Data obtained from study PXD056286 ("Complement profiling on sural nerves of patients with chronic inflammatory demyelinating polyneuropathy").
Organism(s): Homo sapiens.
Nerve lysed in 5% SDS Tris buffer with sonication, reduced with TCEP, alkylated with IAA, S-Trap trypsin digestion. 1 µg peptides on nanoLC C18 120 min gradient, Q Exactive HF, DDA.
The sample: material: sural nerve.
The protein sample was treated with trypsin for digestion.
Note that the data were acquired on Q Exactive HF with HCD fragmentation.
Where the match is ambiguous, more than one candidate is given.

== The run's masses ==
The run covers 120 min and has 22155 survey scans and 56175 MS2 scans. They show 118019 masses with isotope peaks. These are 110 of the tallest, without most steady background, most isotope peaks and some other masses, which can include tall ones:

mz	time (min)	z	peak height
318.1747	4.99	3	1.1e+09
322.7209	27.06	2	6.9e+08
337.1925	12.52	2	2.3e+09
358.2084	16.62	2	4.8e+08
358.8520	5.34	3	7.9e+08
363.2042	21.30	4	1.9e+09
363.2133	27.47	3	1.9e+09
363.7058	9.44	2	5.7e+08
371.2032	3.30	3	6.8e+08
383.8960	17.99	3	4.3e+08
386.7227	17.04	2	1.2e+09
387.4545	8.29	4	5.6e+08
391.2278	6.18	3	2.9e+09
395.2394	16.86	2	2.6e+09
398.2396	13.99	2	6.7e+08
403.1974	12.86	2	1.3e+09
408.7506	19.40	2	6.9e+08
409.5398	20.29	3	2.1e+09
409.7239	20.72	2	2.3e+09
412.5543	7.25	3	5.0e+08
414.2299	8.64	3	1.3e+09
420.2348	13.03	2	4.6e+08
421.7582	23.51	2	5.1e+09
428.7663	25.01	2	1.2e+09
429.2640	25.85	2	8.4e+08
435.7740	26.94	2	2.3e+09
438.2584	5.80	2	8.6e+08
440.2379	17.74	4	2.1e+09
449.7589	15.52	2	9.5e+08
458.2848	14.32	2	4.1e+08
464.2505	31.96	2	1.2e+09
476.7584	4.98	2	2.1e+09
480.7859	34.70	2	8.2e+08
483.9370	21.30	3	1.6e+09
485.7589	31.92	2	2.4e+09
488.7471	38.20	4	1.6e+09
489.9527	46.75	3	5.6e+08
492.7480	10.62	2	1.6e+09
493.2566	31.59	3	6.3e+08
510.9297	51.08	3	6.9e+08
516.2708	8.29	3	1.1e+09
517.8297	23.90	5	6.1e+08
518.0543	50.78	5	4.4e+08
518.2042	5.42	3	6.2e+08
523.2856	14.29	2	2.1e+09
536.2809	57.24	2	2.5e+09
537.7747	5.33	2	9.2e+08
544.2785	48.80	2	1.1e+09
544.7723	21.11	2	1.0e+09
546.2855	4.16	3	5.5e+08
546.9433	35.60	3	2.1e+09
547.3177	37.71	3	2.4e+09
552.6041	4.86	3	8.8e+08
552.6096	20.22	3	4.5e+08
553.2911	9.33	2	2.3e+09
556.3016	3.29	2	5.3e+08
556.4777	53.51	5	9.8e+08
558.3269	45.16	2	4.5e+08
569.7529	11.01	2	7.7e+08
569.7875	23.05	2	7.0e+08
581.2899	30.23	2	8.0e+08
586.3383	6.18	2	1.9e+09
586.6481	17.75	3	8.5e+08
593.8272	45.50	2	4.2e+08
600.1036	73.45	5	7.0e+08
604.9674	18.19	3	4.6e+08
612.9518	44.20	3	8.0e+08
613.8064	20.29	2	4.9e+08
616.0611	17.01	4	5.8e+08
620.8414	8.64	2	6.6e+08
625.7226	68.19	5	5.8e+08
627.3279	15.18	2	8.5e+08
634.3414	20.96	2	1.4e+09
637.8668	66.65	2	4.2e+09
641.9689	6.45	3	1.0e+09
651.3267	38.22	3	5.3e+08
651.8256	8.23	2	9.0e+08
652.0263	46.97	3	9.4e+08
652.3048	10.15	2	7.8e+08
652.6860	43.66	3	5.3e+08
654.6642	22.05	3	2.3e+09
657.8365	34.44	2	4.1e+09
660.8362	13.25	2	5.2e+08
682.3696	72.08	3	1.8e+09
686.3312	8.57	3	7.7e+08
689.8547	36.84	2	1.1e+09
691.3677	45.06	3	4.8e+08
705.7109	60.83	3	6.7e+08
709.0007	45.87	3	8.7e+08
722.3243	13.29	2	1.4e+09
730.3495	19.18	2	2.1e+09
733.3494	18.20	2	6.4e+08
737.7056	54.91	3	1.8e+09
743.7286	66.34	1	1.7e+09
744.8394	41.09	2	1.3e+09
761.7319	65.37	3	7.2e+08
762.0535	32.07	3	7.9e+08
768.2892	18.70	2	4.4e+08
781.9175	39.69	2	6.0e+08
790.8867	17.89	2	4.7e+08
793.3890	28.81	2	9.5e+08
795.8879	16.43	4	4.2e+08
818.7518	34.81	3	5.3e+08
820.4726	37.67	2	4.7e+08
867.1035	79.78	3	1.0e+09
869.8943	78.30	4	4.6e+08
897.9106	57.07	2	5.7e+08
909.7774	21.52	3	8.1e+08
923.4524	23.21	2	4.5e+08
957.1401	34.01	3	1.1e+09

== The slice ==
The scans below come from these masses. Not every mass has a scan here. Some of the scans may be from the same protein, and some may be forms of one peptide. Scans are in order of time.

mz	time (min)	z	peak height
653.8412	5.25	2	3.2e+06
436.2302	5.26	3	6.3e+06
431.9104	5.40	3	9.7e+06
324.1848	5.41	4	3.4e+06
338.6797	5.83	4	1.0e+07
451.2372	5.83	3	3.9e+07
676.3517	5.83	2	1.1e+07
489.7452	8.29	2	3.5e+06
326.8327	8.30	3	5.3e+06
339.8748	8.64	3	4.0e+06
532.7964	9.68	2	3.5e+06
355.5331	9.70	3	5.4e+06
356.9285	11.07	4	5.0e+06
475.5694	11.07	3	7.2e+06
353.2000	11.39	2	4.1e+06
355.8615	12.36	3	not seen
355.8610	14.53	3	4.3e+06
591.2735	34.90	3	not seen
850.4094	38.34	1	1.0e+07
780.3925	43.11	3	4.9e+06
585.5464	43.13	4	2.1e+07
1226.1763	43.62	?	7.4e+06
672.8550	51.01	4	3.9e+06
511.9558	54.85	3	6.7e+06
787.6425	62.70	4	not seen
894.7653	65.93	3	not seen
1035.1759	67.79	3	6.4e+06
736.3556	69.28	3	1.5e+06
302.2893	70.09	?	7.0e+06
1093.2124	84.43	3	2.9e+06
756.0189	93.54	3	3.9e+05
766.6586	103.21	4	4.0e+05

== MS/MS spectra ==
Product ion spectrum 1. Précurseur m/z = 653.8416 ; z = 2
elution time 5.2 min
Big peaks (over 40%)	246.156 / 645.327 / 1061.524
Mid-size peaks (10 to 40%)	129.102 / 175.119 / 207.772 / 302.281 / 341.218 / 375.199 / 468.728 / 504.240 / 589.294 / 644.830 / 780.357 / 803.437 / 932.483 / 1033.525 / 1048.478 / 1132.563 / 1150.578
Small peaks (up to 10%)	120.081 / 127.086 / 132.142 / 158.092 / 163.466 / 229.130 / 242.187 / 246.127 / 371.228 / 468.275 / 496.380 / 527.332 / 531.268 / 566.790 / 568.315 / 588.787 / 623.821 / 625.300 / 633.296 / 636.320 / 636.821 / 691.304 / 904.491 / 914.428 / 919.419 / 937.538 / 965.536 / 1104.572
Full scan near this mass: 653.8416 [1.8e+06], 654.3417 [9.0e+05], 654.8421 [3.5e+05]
Assignments: 175.119: y_1 +R, 246.156: y_2 +A, 375.199: y_3 +E, 504.240: y_4 +E, 780.357: y_6 +FE, 468.728: y_7²⁺ +R, 242.187: b_2 +LK, 371.228: b_3 +E, 527.332: b_4 +R, 803.437: b_6 +FE, 932.483: b_7 +E, 1061.524: b_8 +E, 531.268: b_8²⁺, 1132.563: b_9 +A, 566.790: b_9²⁺, 158.092: y_1-NH3, 229.130: y_2-NH3, 919.419: y_7-NH3, 1048.478: y_8-NH3, 588.787: y_9-NH3²⁺, 904.491: a_7, 1033.525: a_8, 1104.572: a_9, 644.830: p-H2O²⁺, 645.327: p-NH3²⁺, 120.081: Imm-F, 589.294: y_9-NH3²⁺+i
Suggested sequence: LKERFEEEAR 99%
From: Neurofilament medium polypeptide (NEFM, P07197)

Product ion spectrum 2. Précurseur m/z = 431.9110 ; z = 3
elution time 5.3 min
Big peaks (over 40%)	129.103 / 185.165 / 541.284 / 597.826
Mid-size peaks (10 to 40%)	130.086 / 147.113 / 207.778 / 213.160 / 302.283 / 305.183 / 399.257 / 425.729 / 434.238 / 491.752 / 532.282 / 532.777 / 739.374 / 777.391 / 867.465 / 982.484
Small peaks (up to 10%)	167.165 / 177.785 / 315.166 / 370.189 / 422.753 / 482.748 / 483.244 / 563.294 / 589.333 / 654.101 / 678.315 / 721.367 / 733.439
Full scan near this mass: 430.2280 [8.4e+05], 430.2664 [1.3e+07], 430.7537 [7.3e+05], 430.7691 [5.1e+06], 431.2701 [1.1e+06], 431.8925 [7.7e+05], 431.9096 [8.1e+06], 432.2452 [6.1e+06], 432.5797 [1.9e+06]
Assignments: 147.113: y_1 +K, 305.183: y_3 +GT, 739.374: y_6 +YRD, 370.189: y_6²⁺, 867.465: y_7 +K, 434.238: y_7²⁺, 982.484: y_8 +D, 491.752: y_8²⁺, 541.284: y_9²⁺ +V, 597.826: y_10²⁺ +I, 213.160: b_2 +VI, 129.103: y_1-H2O, 130.086: y_1-NH3, 721.367: y_6-H2O, 425.729: y_7-NH3²⁺, 482.748: y_8-H2O²⁺, 483.244: y_8-NH3²⁺, 532.282: y_9-H2O²⁺, 532.777: y_9-NH3²⁺, 185.165: a_2, 563.294: int. DKYR
Suggested sequence: VIVDKYRDGTK 99%
From: 2',3'-cyclic-nucleotide 3'-phosphodiesterase (CNP, P09543)

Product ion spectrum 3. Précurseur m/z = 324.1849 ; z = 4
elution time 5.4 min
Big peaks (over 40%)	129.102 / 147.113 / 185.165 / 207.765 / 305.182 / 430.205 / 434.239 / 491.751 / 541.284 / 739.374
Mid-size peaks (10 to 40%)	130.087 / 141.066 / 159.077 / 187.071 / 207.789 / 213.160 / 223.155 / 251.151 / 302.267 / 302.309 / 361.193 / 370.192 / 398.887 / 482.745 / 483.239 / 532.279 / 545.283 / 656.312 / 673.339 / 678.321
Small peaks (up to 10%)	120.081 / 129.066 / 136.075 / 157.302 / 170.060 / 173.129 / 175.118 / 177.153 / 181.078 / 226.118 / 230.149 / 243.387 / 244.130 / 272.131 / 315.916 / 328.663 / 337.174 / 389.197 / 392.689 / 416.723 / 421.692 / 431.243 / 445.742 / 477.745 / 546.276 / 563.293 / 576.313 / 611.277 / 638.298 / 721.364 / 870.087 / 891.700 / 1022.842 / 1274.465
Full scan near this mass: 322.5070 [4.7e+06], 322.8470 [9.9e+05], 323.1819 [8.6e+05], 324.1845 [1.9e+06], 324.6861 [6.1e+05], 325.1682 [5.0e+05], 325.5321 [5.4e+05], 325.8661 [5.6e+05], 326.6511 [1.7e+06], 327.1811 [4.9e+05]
Same neutral mass as scan 2, in a different charge state and at about the same time. Shared peaks include scan 2's b_2, y_1, y_3, y_6, y_6²⁺, y_7²⁺, y_8²⁺ and y_9²⁺.
Assignments: 147.113: y_1 +K, 305.182: y_3 +GT, 576.313: y_5 +RD, 739.374: y_6 +Y, 370.192: y_6²⁺, 434.239: y_7²⁺ +K, 491.751: y_8²⁺ +D, 541.284: y_9²⁺ +V, 361.193: y_9³⁺, 398.887: y_10³⁺ +I, 213.160: b_2 +VI, 129.102: y_1-H2O, 130.087: y_1-NH3, 230.149: y_2-H2O, 721.364: y_6-H2O, 482.745: y_8-H2O²⁺, 483.239: y_8-NH3²⁺, 532.279: y_9-H2O²⁺, 185.165: a_2, 141.066: int. GT-H2O, 159.077: int. GT, 244.130: int. DK, 430.205: int. RDGT, 563.293: int. DKYR, 136.075: Imm-Y
Suggested sequence: VIVDKYRDGTK 99%
From: 2',3'-cyclic-nucleotide 3'-phosphodiesterase (CNP, P09543)

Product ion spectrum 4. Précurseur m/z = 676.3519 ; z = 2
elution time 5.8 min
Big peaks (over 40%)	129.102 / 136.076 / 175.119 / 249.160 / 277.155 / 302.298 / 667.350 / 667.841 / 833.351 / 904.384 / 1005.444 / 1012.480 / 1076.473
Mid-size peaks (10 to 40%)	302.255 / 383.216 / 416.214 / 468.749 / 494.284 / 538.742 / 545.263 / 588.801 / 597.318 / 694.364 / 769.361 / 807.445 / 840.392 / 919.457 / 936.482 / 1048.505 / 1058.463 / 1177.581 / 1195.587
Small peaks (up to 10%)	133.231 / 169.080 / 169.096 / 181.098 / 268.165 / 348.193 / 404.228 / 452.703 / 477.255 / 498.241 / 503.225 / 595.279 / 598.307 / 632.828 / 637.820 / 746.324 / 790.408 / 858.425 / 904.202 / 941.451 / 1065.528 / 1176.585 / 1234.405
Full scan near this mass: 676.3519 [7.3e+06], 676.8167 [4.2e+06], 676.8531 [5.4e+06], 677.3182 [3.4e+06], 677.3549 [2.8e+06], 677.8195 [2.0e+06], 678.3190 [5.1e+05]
Assignments: 175.119: y_1 +R, 494.284: y_3 +YR, 694.364: y_5 +AE, 807.445: y_6 +I, 404.228: y_6²⁺, 936.482: y_7 +E, 468.749: y_7²⁺, 1065.528: y_8 +E, 597.318: y_9²⁺ +K, 632.828: y_10²⁺ +A, 416.214: b_4, 545.263: b_5 +E, 858.425: b_8 +IAE, 1177.581: b_10 +YR, 477.255: y_3-NH3, 790.408: y_6-NH3, 919.457: y_7-NH3, 1048.505: y_8-NH3, 1176.585: y_9-NH3, 588.801: y_9-NH3²⁺, 667.350: p-H2O²⁺, 667.841: p-NH3²⁺, 136.076: Imm-Y
Suggested sequence: SAKEEIAEYRR 99%
From: Neurofilament medium polypeptide (NEFM, P07197)
Probable second peptide in the scan: YLATASTM[+15.9949]DHAR/2 at m/z 676.82, with 277.155: b_2, 348.193: b_3, 383.216: y_3, 498.241: y_4, 746.324: y_6, 833.351: y_7, 1005.444: y_9, 1076.473: y_10

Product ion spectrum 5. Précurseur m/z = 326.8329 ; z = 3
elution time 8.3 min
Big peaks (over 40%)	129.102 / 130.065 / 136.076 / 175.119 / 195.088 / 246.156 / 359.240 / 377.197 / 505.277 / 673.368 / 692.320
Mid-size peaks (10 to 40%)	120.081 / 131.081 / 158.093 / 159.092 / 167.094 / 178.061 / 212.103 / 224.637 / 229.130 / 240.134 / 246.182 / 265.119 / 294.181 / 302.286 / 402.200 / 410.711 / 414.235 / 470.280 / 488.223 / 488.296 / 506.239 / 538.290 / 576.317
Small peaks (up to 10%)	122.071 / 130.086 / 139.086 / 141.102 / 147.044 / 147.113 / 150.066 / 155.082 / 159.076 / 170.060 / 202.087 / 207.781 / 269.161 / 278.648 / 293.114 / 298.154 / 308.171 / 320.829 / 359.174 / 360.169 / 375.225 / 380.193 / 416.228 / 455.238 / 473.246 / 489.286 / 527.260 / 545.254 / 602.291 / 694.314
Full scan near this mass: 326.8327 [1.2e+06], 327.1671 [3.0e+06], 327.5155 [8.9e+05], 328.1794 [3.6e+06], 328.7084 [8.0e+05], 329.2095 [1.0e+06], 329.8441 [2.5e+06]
Assignments: 175.119: y_1 +R, 246.156: y_2 +A, 377.197: y_3 +M, 506.239: y_4 +E, 692.320: y_5 +W, 410.711: y_6²⁺ +K, 159.076: b_2 +GT, 473.246: b_4 +KW, 602.291: b_5 +E, 158.093: y_1-NH3, 229.130: y_2-NH3, 360.169: y_3-NH3, 402.200: y_6-NH3²⁺, 269.161: b_3-H2O, 455.238: b_4-H2O, 131.081: a_2, 320.829: p-H2O³⁺, 416.228: int. TKW, 159.092: Imm-W
Suggested sequence: GTKWEMAR 99%
From: Neurofilament medium polypeptide (NEFM, P07197)
Probable second peptide in the scan: IGHPAPNFK/3 at m/z 327.52, with 147.113: y_1, 294.181: y_2, 308.171: b_3, 505.277: y_4, 576.317: y_5, 673.368: y_6

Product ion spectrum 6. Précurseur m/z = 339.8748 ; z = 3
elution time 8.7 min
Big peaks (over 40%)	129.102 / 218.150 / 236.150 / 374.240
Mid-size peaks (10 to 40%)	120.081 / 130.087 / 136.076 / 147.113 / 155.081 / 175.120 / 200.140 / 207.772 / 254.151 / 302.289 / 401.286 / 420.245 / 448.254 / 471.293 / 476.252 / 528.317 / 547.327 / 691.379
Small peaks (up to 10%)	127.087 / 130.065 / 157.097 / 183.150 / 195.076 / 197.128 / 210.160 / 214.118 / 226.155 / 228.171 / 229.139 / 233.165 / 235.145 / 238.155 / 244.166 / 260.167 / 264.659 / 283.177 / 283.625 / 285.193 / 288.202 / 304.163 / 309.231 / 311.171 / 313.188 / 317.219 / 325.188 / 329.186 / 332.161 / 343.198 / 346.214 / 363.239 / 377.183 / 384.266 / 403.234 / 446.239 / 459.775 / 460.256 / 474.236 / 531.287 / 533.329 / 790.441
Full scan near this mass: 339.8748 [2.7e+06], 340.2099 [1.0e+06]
Assignments: 147.113: y_1 +K, 218.150: y_2 +A, 317.219: y_3 +V, 374.240: y_4 +G, 471.293: y_5 +P, 236.150: y_5²⁺, 528.317: y_6 +G, 264.659: y_6²⁺, 691.379: y_7 +Y, 790.441: y_8 +V, 459.775: y_9²⁺ +K, 228.171: b_2 +VK, 547.327: b_5 +VYG, 129.102: y_1-H2O, 130.087: y_1-NH3, 200.140: y_2-H2O, 210.160: b_2-H2O, 309.231: b_3-H2O, 127.087: int. GP-CO, 155.081: int. GP, 157.097: int. GV, 254.151: int. PGV, 311.171: int. GPGV, 325.188: int. PGVA, 448.254: int. KVYG, 136.076: Imm-Y
Suggested sequence: VKVYGPGVAK 99%
From: Filamin-A (FLNA, P21333)

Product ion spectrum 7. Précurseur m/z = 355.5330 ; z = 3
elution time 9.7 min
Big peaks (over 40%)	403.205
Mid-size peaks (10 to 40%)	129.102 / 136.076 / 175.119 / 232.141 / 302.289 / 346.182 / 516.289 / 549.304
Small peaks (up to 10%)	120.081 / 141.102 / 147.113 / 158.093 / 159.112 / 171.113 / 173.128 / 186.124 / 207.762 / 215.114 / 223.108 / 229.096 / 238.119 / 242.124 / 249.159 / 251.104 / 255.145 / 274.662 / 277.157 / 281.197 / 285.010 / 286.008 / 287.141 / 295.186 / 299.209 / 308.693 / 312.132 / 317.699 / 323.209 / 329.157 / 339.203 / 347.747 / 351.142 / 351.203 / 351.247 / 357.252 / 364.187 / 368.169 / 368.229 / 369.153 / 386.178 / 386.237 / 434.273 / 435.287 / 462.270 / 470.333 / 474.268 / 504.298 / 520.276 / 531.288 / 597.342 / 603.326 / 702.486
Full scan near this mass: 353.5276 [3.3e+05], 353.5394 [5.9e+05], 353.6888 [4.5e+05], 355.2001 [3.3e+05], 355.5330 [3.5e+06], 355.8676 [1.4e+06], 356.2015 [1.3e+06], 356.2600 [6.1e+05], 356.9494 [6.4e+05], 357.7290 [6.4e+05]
Assignments: 175.119: y_1 +R, 232.141: y_2 +G, 346.182: y_3 +N, 403.205: y_4 +G, 516.289: y_5 +L, 603.326: y_6 +S, 186.124: b_2 +GK, 299.209: b_3 +L, 462.270: b_4 +Y, 549.304: b_5 +S, 158.093: y_1-NH3, 215.114: y_2-NH3, 329.157: y_3-NH3, 386.178: y_4-NH3, 281.197: b_3-H2O, 141.102: b_3-H2O²⁺, 531.288: b_5-H2O, 351.203: b_7-H2O²⁺, 171.113: int. LG, 223.108: int. YS-CO, 249.159: int. LY-CO, 251.104: int. YS, 277.157: int. LY, 364.187: int. LYS, 136.076: Imm-Y
Suggested sequence: GKLYSLGNGR 99%
From: 2',3'-cyclic-nucleotide 3'-phosphodiesterase (CNP, P09543)

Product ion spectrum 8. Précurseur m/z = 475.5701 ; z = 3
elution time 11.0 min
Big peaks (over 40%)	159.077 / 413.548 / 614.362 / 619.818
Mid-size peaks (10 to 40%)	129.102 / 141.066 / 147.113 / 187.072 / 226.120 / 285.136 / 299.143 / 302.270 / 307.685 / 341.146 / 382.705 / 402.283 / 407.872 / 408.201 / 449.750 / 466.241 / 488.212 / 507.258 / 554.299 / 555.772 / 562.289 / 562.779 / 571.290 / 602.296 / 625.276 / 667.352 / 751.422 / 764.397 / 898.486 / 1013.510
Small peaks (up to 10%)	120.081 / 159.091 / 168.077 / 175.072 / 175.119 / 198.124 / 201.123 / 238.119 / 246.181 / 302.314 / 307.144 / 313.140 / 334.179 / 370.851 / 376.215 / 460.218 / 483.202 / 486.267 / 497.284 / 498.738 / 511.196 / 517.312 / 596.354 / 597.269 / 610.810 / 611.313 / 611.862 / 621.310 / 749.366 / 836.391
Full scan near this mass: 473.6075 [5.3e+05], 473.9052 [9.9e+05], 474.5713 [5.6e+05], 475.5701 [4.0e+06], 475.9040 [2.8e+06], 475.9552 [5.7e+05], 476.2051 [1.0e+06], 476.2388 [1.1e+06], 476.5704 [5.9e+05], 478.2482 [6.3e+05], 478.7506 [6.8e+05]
Assignments: 147.113: y_1 +K, 246.181: y_2 +V, 402.283: y_3 +R, 517.312: y_4 +D, 614.362: y_5 +P, 307.685: y_5²⁺, 751.422: y_6 +H, 376.215: y_6²⁺, 898.486: y_7 +F, 449.750: y_7²⁺, 1013.510: y_8 +D, 507.258: y_8²⁺, 571.290: y_9²⁺ +Q, 619.818: y_10²⁺ +P, 413.548: y_10³⁺, 187.072: b_2 +DA, 129.102: y_1-H2O, 596.354: y_5-H2O, 562.289: y_9-H2O²⁺, 562.779: y_9-NH3²⁺, 610.810: y_10-H2O²⁺, 611.313: y_10-NH3²⁺, 159.077: a_2, 198.124: int. PQ-CO, 226.120: int. PQ, 285.136: int. FH, 341.146: int. PQD, 488.212: int. PQDF, 625.276: int. PQDFH, 120.081: Imm-F
Suggested sequence: DAPQDFHPDRVK 99%
From: Filamin-A (FLNA, P21333)

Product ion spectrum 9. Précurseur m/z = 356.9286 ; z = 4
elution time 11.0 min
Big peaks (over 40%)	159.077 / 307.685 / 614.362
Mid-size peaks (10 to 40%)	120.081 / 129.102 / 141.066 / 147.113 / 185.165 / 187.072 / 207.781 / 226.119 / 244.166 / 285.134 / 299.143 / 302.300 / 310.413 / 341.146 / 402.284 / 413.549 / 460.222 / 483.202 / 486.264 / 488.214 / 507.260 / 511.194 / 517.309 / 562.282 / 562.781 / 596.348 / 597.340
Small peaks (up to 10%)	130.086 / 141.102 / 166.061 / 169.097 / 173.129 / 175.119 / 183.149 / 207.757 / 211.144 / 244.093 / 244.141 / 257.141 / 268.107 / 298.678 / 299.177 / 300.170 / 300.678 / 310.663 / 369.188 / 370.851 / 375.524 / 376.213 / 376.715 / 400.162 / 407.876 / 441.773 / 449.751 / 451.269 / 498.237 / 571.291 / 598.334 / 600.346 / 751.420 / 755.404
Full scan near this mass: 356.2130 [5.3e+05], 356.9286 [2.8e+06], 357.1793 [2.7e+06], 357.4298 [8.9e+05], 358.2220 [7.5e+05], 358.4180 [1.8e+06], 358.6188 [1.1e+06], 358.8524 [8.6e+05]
The same neutral mass as scan 8, at another charge and at about the same time. The peaks in common include scan 8's y_5, y_5²⁺, y_6, y_6²⁺, y_7²⁺, y_8²⁺, y_9²⁺ and y_10³⁺.
Assignments: 147.113: y_1 +K, 402.284: y_3 +RV, 517.309: y_4 +D, 614.362: y_5 +P, 307.685: y_5²⁺, 751.420: y_6 +H, 376.213: y_6²⁺, 449.751: y_7²⁺ +F, 300.170: y_7³⁺, 507.260: y_8²⁺ +D, 571.291: y_9²⁺ +Q, 413.549: y_10³⁺ +P, 310.413: y_10⁴⁺, 187.072: b_2 +DA, 129.102: y_1-H2O, 130.086: y_1-NH3, 596.348: y_5-H2O, 597.340: y_5-NH3, 298.678: y_5-H2O²⁺, 562.282: y_9-H2O²⁺, 562.781: y_9-NH3²⁺, 159.077: a_2, 141.102: int. AP-CO, 169.097: int. AP, 226.119: int. PQ, 244.093: int. QD, 257.141: int. FH-CO, 285.134: int. FH, 341.146: int. PQD, 369.188: int. PDR, 400.162: int. DFH, 488.214: int. PQDF, 120.081: Imm-F, 310.663: y_10⁴⁺+i
Suggested sequence: DAPQDFHPDRVK 99%
From: Filamin-A (FLNA, P21333)

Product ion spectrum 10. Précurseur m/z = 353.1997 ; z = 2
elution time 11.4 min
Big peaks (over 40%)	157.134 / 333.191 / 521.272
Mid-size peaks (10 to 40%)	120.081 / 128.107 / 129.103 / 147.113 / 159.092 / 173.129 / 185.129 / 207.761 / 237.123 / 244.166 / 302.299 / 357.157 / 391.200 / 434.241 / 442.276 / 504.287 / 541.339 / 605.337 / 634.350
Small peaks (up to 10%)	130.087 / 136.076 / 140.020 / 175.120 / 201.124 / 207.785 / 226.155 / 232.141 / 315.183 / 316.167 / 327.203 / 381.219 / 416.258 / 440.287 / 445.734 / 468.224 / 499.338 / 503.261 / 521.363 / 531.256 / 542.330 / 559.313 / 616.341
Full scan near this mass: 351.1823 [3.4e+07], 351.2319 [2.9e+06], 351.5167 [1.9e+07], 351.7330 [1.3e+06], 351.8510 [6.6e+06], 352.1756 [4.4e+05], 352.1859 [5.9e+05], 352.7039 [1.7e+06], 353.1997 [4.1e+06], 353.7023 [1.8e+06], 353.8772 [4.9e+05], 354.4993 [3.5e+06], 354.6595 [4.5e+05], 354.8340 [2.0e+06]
Assignments: 175.120: y_1 +R, 333.191: y_3 +AS, 434.241: y_4 +T, 521.272: y_5 +S, 634.350: y_6 +L, 185.129: b_2 +AL, 315.183: y_3-H2O, 316.167: y_3-NH3, 503.261: y_5-H2O, 616.341: y_6-H2O, 157.134: a_2, 244.166: a_3, 173.129: int. LS-CO, 201.124: int. LS
Suggested sequence: ALSTASR 98%
From: Semaphorin-5B (SEMA5B, Q9P283)

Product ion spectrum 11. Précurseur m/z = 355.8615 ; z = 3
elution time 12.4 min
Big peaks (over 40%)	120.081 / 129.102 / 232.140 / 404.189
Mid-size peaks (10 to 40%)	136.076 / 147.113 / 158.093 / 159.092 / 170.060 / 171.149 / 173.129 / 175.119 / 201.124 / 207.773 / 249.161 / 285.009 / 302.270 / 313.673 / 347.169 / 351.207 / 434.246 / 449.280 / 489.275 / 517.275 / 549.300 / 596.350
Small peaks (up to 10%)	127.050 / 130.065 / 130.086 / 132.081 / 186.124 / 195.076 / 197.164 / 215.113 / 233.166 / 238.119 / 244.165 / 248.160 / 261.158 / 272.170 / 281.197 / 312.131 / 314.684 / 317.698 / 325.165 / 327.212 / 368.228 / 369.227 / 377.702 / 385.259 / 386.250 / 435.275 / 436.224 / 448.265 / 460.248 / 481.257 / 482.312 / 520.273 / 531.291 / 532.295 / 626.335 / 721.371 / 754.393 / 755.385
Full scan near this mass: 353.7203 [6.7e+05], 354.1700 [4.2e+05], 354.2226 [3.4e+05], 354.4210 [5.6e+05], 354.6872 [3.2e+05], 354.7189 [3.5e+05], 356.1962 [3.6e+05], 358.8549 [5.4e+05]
Against scan 7, the neutral mass is about 0.99 Da heavier. Shared peaks include scan 7's b_2, b_5, y_1 and y_2. Moved by the same mass: that scan's y_3 to 347.169, y_4 to 404.189, y_5 to 517.275.
Assignments: 175.119: y_1 +R, 232.140: y_2 +G, 347.169: y_3 +N[+0.9840], 404.189: y_4 +G, 517.275: y_5 +L, 186.124: b_2 +GK, 549.300: b_5 +LYS, 158.093: y_1-NH3, 215.113: y_2-NH3, 281.197: b_3-H2O, 531.291: b_5-H2O, 351.207: b_7-H2O²⁺, 173.129: int. SL-CO, 201.124: int. SL, 136.076: Imm-Y
Suggested sequence: GKLYSLGN[+0.9840]GR 99%
From: 2',3'-cyclic-nucleotide 3'-phosphodiesterase (CNP, P09543)

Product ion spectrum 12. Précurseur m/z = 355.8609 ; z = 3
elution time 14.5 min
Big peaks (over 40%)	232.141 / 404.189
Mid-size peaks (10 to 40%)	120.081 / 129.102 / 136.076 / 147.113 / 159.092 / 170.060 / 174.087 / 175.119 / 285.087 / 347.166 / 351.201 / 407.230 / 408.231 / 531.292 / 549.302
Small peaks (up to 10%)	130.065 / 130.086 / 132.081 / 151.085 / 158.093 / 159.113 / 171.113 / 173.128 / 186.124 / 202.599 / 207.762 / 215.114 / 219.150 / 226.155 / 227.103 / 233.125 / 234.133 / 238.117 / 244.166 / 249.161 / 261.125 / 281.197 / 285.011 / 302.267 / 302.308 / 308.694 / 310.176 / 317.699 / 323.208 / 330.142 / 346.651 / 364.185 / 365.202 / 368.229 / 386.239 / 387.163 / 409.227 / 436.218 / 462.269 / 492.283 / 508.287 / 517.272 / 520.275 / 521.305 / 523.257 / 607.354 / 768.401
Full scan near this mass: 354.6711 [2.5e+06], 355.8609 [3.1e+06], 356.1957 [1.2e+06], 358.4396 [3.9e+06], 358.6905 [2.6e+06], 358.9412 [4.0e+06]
The same precursor as scan 11, but 2 min later. The peaks in common include scan 11's b_2, b_5, y_1, y_2, y_3, y_4 and y_5.
Assignments: 175.119: y_1 +R, 232.141: y_2 +G, 347.166: y_3 +N[+0.9840], 174.087: y_3²⁺, 404.189: y_4 +G, 202.599: y_4²⁺, 517.272: y_5 +L, 186.124: b_2 +GK, 462.269: b_4 +LY, 549.302: b_5 +S, 158.093: y_1-NH3, 215.114: y_2-NH3, 330.142: y_3-NH3, 387.163: y_4-NH3, 281.197: b_3-H2O, 531.292: b_5-H2O, 351.201: b_7-H2O²⁺, 521.305: a_5, 171.113: int. LG, 364.185: int. LYS, 492.283: int. KLYS, 136.076: Imm-Y
Suggested sequence: GKLYSLGN[+0.9840]GR 99%
From: 2',3'-cyclic-nucleotide 3'-phosphodiesterase (CNP, P09543)

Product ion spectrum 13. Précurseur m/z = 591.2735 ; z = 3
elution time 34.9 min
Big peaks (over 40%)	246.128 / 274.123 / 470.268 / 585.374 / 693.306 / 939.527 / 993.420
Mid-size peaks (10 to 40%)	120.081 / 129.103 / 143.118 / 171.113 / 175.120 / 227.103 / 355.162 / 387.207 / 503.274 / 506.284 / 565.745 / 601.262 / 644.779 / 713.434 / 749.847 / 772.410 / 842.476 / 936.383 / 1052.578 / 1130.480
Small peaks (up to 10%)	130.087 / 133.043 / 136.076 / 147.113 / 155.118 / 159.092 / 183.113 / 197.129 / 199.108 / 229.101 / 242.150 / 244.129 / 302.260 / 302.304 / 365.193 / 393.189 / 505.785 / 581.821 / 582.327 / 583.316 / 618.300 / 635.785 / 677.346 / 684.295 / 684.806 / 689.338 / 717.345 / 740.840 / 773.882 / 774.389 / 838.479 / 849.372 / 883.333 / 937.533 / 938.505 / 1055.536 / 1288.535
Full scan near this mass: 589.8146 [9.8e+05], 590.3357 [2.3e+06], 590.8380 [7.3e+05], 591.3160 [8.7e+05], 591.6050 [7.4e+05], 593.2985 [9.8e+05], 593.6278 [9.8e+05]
Assignments: 175.120: y_1 +R, 503.274: y_4 +WAA, 618.300: y_5 +D, 689.338: y_6 +A, 849.372: y_7 +C[+57.0215], 993.420: y_9 +GS, 1130.480: y_10 +H, 565.745: y_10²⁺, 601.262: y_11²⁺ +A, 644.779: y_12²⁺ +S, 693.306: y_13²⁺ +P, 749.847: y_14²⁺ +L, 274.123: b_2 +C[+57.0215]L, 387.207: b_3 +L, 684.295: y_13-H2O²⁺, 740.840: y_14-H2O²⁺, 133.043: a_1, 246.128: a_2, 393.189: int. PSAH, 159.092: Imm-W
Suggested sequence: C[+57.0215]LLPSAHGSC[+57.0215]ADWAAR 99%
From: Papilin (PAPLN, O95428)
Probable second peptide in the scan: GLAPEQPVTLR/2 at m/z 590.84, with 171.113: b_2, 242.150: b_3, 585.374: y_5, 713.434: y_6, 842.476: y_7, 939.527: y_8

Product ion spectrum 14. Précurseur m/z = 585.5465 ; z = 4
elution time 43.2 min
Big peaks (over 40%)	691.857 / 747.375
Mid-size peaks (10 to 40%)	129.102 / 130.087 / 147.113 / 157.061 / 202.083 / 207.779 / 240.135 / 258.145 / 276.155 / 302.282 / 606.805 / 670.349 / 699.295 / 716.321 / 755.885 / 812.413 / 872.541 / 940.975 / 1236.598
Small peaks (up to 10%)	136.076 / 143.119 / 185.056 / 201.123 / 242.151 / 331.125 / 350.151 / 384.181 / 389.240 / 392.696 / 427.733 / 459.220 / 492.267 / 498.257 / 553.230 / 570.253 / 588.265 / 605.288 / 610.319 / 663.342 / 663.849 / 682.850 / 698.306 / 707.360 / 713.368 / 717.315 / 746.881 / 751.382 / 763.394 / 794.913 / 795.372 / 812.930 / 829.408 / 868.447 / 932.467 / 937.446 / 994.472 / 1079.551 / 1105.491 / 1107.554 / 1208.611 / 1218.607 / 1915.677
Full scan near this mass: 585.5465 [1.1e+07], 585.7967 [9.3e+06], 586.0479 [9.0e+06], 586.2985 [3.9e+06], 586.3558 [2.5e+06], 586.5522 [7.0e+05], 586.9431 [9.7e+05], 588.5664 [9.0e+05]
Assignments: 147.113: y_1 +K, 276.155: y_2 +E, 389.240: y_3 +I, 492.267: y_8²⁺, 606.805: y_10²⁺ +ND, 663.342: y_11²⁺ +L, 691.857: y_12²⁺ +G, 755.885: y_13²⁺ +Q, 940.975: y_16²⁺ +EQL, 670.349: y_17³⁺ +K, 713.368: y_18³⁺ +E, 751.382: y_19³⁺ +N, 202.083: b_2 +SN, 331.125: b_3 +E, 459.220: b_4 +K, 588.265: b_5 +E, 716.321: b_6 +Q, 829.408: b_7 +L, 129.102: y_1-H2O, 130.087: y_1-NH3, 258.145: y_2-H2O, 682.850: y_12-H2O²⁺, 746.881: y_13-H2O²⁺, 747.375: y_13-NH3²⁺, 932.467: y_16-NH3²⁺, 185.056: b_2-NH3, 570.253: b_5-H2O, 698.306: b_6-H2O, 699.295: b_6-NH3, 350.151: b_6-NH3²⁺, 242.151: int. QL, 136.076: Imm-Y, 663.849: y_11²⁺+i
Suggested sequence: SNEKEQLQGLNDRFAGYIEK 99%
From: Neurofilament medium polypeptide (NEFM, P07197)

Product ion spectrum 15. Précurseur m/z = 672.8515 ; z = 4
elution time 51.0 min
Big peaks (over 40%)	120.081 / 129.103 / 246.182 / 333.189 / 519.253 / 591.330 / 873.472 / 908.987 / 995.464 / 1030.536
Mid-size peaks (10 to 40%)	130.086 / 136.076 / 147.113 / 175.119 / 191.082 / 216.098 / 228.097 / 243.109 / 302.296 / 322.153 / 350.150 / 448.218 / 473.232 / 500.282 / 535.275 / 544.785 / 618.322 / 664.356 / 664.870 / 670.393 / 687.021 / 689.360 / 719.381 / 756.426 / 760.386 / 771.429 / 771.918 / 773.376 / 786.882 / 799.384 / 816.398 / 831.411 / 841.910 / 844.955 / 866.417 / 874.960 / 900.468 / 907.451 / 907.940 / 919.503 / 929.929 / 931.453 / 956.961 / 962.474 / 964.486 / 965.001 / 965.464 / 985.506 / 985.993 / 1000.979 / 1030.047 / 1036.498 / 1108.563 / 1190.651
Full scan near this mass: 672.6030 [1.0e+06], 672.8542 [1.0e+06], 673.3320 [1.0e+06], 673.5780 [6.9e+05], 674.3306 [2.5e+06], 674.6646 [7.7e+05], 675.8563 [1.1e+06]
Assignments: 147.113: y_1 +K, 246.182: y_2 +V, 756.426: y_7, 919.503: y_8 +Y, 1190.651: y_11 +SAI, 664.356: y_12²⁺ +H, 771.429: y_14²⁺ +TL, 844.955: y_15²⁺ +F, 873.472: y_16²⁺ +G, 908.987: y_17²⁺ +A, 1030.536: y_19²⁺ +N[+0.9840]Q, 1108.563: y_21²⁺ +GV, 473.232: b_5, 129.103: y_1-H2O, 130.086: y_1-NH3, 900.468: y_17-NH3²⁺, 964.486: y_18-NH3²⁺, 228.097: b_3-H2O, 120.081: Imm-F, 136.076: Imm-Y
Suggested sequence: GSTNLGVN[+0.9840]QAGFTLHSAIYAARPDVK 45% / GSTNLGVNQAGFTLHSAIYAARPDVK via the M+1 peak 20% / GSTNLGVNQ[+0.9840]AGFTLHSAIYAARPDVK 20%
From: Alpha-adducin (ADD1, P35611)

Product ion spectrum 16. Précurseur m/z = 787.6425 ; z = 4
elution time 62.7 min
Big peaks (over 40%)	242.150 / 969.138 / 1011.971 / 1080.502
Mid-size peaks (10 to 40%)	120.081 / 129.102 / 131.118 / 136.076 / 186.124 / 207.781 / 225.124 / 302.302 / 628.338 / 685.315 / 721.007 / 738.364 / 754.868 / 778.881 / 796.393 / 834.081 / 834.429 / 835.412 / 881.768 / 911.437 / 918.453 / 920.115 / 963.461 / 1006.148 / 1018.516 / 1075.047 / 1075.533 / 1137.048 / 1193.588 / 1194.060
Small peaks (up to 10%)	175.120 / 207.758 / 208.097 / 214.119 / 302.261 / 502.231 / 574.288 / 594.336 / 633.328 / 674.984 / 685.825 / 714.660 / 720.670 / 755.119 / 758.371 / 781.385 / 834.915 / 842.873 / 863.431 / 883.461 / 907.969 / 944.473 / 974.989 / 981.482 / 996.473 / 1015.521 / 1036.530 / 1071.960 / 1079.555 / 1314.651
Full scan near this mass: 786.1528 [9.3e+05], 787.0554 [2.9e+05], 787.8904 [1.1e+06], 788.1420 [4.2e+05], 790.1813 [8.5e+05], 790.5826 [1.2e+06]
Assignments: 175.120: y_1 +R, 685.315: y_13²⁺, 842.873: y_16²⁺ +AED, 1011.971: y_19²⁺ +PLQ, 674.984: y_19³⁺, 1080.502: y_20²⁺ +H, 720.670: y_20³⁺, 1137.048: y_21²⁺ +I, 758.371: y_21³⁺, 1193.588: y_22²⁺ +I, 881.768: y_25³⁺ +GSL, 920.115: y_26³⁺ +D, 969.138: y_27³⁺ +F, 242.150: b_2 +LQ, 225.124: b_2-NH3, 120.081: Imm-F, 136.076: Imm-Y, 721.007: y_20³⁺+i
Suggested sequence: LQFDGSLIIHPLQAEDAGTYSC[+57.0215]GSTRPGR via the M+1 peak 90%
From: Papilin (PAPLN, O95428)

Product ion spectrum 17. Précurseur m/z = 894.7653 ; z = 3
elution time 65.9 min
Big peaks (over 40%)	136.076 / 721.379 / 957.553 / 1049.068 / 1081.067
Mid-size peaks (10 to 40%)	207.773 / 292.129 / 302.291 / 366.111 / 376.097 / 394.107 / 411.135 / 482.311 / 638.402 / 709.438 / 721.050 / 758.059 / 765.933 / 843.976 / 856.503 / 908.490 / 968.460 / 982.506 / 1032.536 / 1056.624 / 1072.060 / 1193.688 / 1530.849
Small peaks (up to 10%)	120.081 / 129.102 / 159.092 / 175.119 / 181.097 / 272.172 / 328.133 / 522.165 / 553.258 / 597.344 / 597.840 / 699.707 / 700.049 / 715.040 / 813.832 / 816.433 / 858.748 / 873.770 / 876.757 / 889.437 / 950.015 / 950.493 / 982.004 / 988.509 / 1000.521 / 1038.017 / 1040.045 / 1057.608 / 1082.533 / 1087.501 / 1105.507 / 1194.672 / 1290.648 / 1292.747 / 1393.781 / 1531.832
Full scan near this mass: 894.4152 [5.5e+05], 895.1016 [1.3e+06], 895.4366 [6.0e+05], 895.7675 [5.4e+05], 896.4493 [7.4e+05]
Assignments: 175.119: y_1 +R, 272.172: y_2 +P, 482.311: y_4 +PI, 638.402: y_6 +GV, 709.438: y_7 +A, 856.503: y_8 +F, 957.553: y_9 +T, 1056.624: y_10 +V, 1193.688: y_11 +H, 597.344: y_11²⁺, 1292.747: y_12 +V, 1393.781: y_13 +T, 1530.849: y_14 +H, 765.933: y_14²⁺, 843.976: y_16²⁺ +GV, 908.490: y_17²⁺ +E, 982.004: y_18²⁺ +M[+15.9949], 1032.536: y_19²⁺ +T, 1081.067: y_20²⁺ +P, 394.107: b_3 +C[+39.9949]SY, 522.165: b_4 +Q, 813.832: b_14²⁺, 950.015: y_18-CH4SO²⁺, 1049.068: y_20-CH4SO²⁺, 1072.060: y_20-H2O²⁺, 376.097: b_3-H2O, 366.111: a_3, 292.129: int. YQ, 120.081: Imm-F, 136.076: Imm-Y, 982.506: y_18²⁺+i
Suggested sequence: C[+39.9949]SYQPTM[+15.9949]EGVHTVHVTFAGVPIPR 70% / something unlisted 30%
From: Filamin-A (FLNA, P21333), if the peptide is right

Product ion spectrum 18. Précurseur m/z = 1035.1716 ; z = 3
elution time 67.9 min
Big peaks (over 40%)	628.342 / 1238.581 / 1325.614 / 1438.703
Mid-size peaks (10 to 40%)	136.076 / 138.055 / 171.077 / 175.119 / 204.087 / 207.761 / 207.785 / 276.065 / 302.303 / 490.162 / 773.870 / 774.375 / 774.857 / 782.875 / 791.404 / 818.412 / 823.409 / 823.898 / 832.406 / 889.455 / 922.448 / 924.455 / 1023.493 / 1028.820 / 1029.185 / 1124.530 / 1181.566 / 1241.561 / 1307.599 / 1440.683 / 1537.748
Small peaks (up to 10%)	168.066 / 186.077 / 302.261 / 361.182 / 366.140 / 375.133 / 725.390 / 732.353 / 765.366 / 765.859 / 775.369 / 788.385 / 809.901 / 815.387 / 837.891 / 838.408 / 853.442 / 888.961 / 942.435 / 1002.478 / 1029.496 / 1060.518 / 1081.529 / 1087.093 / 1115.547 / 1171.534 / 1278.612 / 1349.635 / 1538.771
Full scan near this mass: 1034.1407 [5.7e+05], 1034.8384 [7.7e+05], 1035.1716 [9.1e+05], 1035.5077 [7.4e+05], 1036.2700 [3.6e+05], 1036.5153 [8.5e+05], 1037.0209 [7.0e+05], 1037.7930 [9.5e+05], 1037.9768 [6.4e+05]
Assignments: 175.119: y_1 +R, 361.182: y_3 +AD, 628.342: y_6 +PGI, 791.404: y_7 +Y, 1440.683: y_14, 276.065: b_2 +C[+57.0215]D, 375.133: b_3 +V, 490.162: b_4 +D, 1002.478: b_8, 1115.547: b_9 +L, 1278.612: b_10 +Y, 1349.635: b_11 +A, 732.353: b_12²⁺ +N, 782.875: b_13²⁺ +T, 832.406: b_14²⁺ +V, 888.961: b_15²⁺ +L, 1238.581: b_22²⁺, 774.375: y_7-NH3, 773.870: b_13-H2O²⁺, 823.409: b_14-H2O²⁺, 823.898: b_14-NH3²⁺, 1029.496: p-NH3³⁺, 136.076: Imm-Y, 889.455: b_15²⁺+i
Suggested sequence: C[+57.0215]DVDIRKDLYANTVLSGGSTM[+15.9949]YPGIADR 90%
From: Beta-actin-like protein 2 (ACTBL2, Q562R1)

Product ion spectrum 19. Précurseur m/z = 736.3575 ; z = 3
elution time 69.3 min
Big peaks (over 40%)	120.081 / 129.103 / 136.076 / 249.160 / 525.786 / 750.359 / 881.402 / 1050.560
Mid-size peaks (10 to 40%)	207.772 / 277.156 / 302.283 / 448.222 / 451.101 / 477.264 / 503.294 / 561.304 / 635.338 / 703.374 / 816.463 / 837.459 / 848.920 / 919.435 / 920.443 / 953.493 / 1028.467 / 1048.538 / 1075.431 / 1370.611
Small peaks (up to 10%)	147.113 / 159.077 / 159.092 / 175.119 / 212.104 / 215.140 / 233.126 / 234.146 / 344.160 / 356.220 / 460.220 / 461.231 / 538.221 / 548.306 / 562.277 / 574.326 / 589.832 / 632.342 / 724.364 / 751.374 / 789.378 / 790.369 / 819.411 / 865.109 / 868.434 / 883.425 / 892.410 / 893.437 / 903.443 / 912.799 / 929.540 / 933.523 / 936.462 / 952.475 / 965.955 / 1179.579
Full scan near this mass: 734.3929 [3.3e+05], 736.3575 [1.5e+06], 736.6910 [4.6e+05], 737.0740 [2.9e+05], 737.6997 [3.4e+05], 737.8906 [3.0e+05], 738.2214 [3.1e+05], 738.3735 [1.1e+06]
Assignments: 147.113: y_1 +K, 234.146: y_2 +S, 477.264: y_5 +GSV, 548.306: y_6 +A, 635.338: y_7 +S, 750.359: y_8 +D, 881.402: y_9 +M, 1028.467: y_10 +F, 1370.611: y_13 +PNM, 892.410: y_17²⁺, 965.955: y_18²⁺ +F, 277.156: b_2 +IY, 724.364: b_6, 837.459: b_7 +I, 1048.538: b_9 +PN, 1179.579: b_10 +M, 129.103: y_1-H2O, 883.425: y_17-H2O²⁺, 249.160: a_2, 159.077: int. SA, 212.104: int. PN, 448.222: int. FGKD, 120.081: Imm-F, 136.076: Imm-Y
Suggested sequence: IYFGKDIPNMFMDSAGSVSK 99%
From: Erlin-2 (ERLIN2, O94905)

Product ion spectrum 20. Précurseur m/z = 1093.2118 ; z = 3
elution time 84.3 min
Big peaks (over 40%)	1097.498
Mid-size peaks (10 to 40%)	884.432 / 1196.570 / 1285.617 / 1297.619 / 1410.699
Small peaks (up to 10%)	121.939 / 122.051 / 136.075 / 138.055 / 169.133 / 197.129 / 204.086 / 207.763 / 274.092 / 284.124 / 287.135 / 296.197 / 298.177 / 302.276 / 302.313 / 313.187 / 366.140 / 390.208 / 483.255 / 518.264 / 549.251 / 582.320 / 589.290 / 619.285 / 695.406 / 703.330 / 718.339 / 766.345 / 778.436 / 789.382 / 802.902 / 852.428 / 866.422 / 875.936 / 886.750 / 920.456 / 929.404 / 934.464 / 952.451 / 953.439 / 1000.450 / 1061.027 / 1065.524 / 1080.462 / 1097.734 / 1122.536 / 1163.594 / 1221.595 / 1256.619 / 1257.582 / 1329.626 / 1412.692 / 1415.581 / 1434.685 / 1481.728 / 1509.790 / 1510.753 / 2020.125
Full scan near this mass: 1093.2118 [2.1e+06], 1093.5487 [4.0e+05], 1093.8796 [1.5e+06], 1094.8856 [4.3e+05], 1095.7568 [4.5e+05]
Assignments: 390.208: y_3 +SQR, 619.285: y_5 +ND, 766.345: y_6 +F, 929.404: y_7 +Y, 1000.450: y_8 +A, 1097.498: y_9 +P, 549.251: y_9²⁺, 1196.570: y_10 +V, 1297.619: y_11 +T, 1410.699: y_12 +I, 1509.790: y_13 +V, 518.264: b_4, 589.290: b_5 +A, 718.339: b_6 +E, 789.382: b_7 +A, 952.451: b_8 +Y, 1065.524: b_9 +L, 1122.536: b_10 +G, 1285.617: b_11 +Y, 1481.728: b_13 +PV, 884.432: b_16²⁺ +TNA, 1080.462: y_9-NH3, 875.936: b_16-NH3²⁺, 169.133: int. PV-CO, 197.129: int. PV, 287.135: int. TNA, 298.177: int. PVT, 483.255: int. PVTNA, 582.320: int. PVTNAV, 136.075: Imm-Y
Suggested sequence: M[+15.9949]KEIAEAYLGYPVTNAVITVPAYFNDSQR via the M+1 peak 65% / M[+15.9949]KEIAEAYLGYPVTN[+0.9840]AVITVPAYFNDSQR 10% / something unlisted 25%
The extra dalton could be deamidation or an isotope peak.
From: Heat shock 70 kDa protein 1A (HSPA1A, P0DMV8), if the peptide is right

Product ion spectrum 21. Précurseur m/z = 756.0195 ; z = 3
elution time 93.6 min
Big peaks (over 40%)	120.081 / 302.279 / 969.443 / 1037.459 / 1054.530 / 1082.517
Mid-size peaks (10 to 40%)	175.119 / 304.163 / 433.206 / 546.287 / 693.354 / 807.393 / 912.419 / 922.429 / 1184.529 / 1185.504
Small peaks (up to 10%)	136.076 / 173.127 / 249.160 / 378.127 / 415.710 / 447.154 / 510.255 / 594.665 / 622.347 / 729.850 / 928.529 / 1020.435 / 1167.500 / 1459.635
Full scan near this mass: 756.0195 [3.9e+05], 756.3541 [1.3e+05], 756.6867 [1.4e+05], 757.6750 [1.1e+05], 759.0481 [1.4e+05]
Assignments: 175.119: y_1 +R, 304.163: y_2 +E, 433.206: y_3 +E, 546.287: y_4 +I, 693.354: y_5 +F, 807.393: y_6 +N, 922.429: y_7 +D, 1037.459: y_8 +D, 1184.529: y_9 +F, 912.419: b_8, 969.443: b_9 +G, 1082.517: b_10 +I, 1459.635: b_13 +FDD, 1020.435: y_8-NH3, 1167.500: y_9-NH3, 1054.530: a_10, 378.127: int. FDD, 120.081: Imm-F
Suggested sequence: [-17.0265]-QLPFRGDDGIFDDNFIEER 99%
From: Sorting nexin-3 (SNX3, O60493)

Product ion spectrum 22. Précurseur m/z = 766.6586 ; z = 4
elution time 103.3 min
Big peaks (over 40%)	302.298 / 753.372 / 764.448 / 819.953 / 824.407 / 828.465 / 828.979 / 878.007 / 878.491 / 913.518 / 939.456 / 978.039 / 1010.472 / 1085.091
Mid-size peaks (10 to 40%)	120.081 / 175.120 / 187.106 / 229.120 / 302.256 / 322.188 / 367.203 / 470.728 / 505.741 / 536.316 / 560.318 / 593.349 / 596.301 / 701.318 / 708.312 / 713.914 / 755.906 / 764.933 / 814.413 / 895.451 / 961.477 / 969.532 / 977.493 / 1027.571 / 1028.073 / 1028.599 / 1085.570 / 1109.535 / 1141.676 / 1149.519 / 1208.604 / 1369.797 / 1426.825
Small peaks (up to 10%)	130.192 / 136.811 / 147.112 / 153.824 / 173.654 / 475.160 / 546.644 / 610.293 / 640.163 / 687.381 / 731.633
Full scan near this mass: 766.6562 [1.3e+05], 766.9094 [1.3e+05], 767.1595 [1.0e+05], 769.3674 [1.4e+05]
Assignments: 147.112: y_1 +K, 560.318: y_4 +RQE, 1028.599: y_8, 1141.676: y_9 +L, 1369.797: y_11 +LD, 1426.825: y_12 +G, 713.914: y_12²⁺, 764.448: y_13²⁺ +T, 828.465: y_14²⁺ +Q, 878.007: y_15²⁺ +V, 913.518: y_16²⁺ +A, 978.039: y_17²⁺ +E, 1027.571: y_18²⁺ +V, 1085.091: y_19²⁺ +D, 322.188: b_3 +AHI, 536.316: b_5 +TL, 593.349: b_6 +G, 753.372: b_7 +C[+57.0215], 824.407: b_8 +A, 895.451: b_9 +A, 1010.472: b_10 +D, 505.741: b_10²⁺, 1109.535: b_11 +V, 819.953: y_14-NH3²⁺, 969.532: y_17-NH3²⁺, 229.120: int. VE, 1028.073: y_18²⁺+i
Suggested sequence: AHITLGC[+57.0215]AADVEAVQTGLDLLEILRQEK 99%
From: 2',3'-cyclic-nucleotide 3'-phosphodiesterase (CNP, P09543)

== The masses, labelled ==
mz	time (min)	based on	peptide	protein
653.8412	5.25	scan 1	LKERFEEEAR	NEFM
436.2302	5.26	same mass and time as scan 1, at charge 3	LKERFEEEAR	NEFM
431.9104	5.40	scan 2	VIVDKYRDGTK	CNP
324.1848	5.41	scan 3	VIVDKYRDGTK	CNP
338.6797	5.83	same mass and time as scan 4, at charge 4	SAKEEIAEYRR	NEFM
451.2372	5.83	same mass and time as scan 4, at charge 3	SAKEEIAEYRR	NEFM
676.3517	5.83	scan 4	SAKEEIAEYRR	NEFM
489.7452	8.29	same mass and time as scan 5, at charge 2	GTKWEMAR	NEFM
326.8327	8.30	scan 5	GTKWEMAR	NEFM
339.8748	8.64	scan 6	VKVYGPGVAK	FLNA
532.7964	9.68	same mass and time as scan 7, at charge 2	GKLYSLGNGR	CNP
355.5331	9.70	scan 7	GKLYSLGNGR	CNP
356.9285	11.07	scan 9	DAPQDFHPDRVK	FLNA
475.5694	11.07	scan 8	DAPQDFHPDRVK	FLNA
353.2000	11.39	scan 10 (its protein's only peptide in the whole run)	ALSTASR	SEMA5B (rests on one peptide)
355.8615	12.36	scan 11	GKLYSLGN[+0.9840]GR	CNP
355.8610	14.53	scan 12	GKLYSLGN[+0.9840]GR	CNP
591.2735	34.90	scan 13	C[+57.0215]LLPSAHGSC[+57.0215]ADWAAR	PAPLN
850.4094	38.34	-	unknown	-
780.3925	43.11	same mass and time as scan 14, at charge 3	SNEKEQLQGLNDRFAGYIEK	NEFM
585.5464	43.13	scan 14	SNEKEQLQGLNDRFAGYIEK	NEFM
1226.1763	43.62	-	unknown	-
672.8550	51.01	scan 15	GSTNLGVN[+0.9840]QAGFTLHSAIYAARPDVK (modification uncertain)	ADD1
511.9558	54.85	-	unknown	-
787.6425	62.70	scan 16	LQFDGSLIIHPLQAEDAGTYSC[+57.0215]GSTRPGR via the M+1 peak	PAPLN
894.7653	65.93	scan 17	C[+39.9949]SYQPTM[+15.9949]EGVHTVHVTFAGVPIPR (uncertain)	FLNA, if the peptide is right
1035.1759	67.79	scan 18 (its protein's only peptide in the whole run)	C[+57.0215]DVDIRKDLYANTVLSGGSTM[+15.9949]YPGIADR	ACTBL2 (rests on one peptide)
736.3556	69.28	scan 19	IYFGKDIPNMFMDSAGSVSK	ERLIN2
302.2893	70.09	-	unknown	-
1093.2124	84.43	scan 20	M[+15.9949]KEIAEAYLGYPVTNAVITVPAYFNDSQR via the M+1 peak (uncertain)	HSPA1A, if the peptide is right
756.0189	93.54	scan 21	[-17.0265]-QLPFRGDDGIFDDNFIEER	SNX3
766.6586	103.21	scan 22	AHITLGC[+57.0215]AADVEAVQTGLDLLEILRQEK	CNP

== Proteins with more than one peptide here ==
- Scans 1, 4, 5 and 14: 4 peptides of Neurofilament medium polypeptide (NEFM, P07197). These scans cover residues 99-118, 185-194, 312-322 and 372-379 of its 916 residues.
- Scans 2, 3, 7, 11, 12 and 22: 3 peptides of 2',3'-cyclic-nucleotide 3'-phosphodiesterase (CNP, P09543). These scans cover residues 69-79, 329-356 and 370-379 of its 421 residues.
- Scans 6, 8 and 9: 2 peptides of Filamin-A (FLNA, P21333). These scans cover residues 665-676 and 772-781 of its 2647 residues. Scan 17 may belong here too.
- Scans 13 and 16: 2 peptides of Papilin (PAPLN, O95428). These scans cover residues 754-769 and 957-985 of its 1278 residues.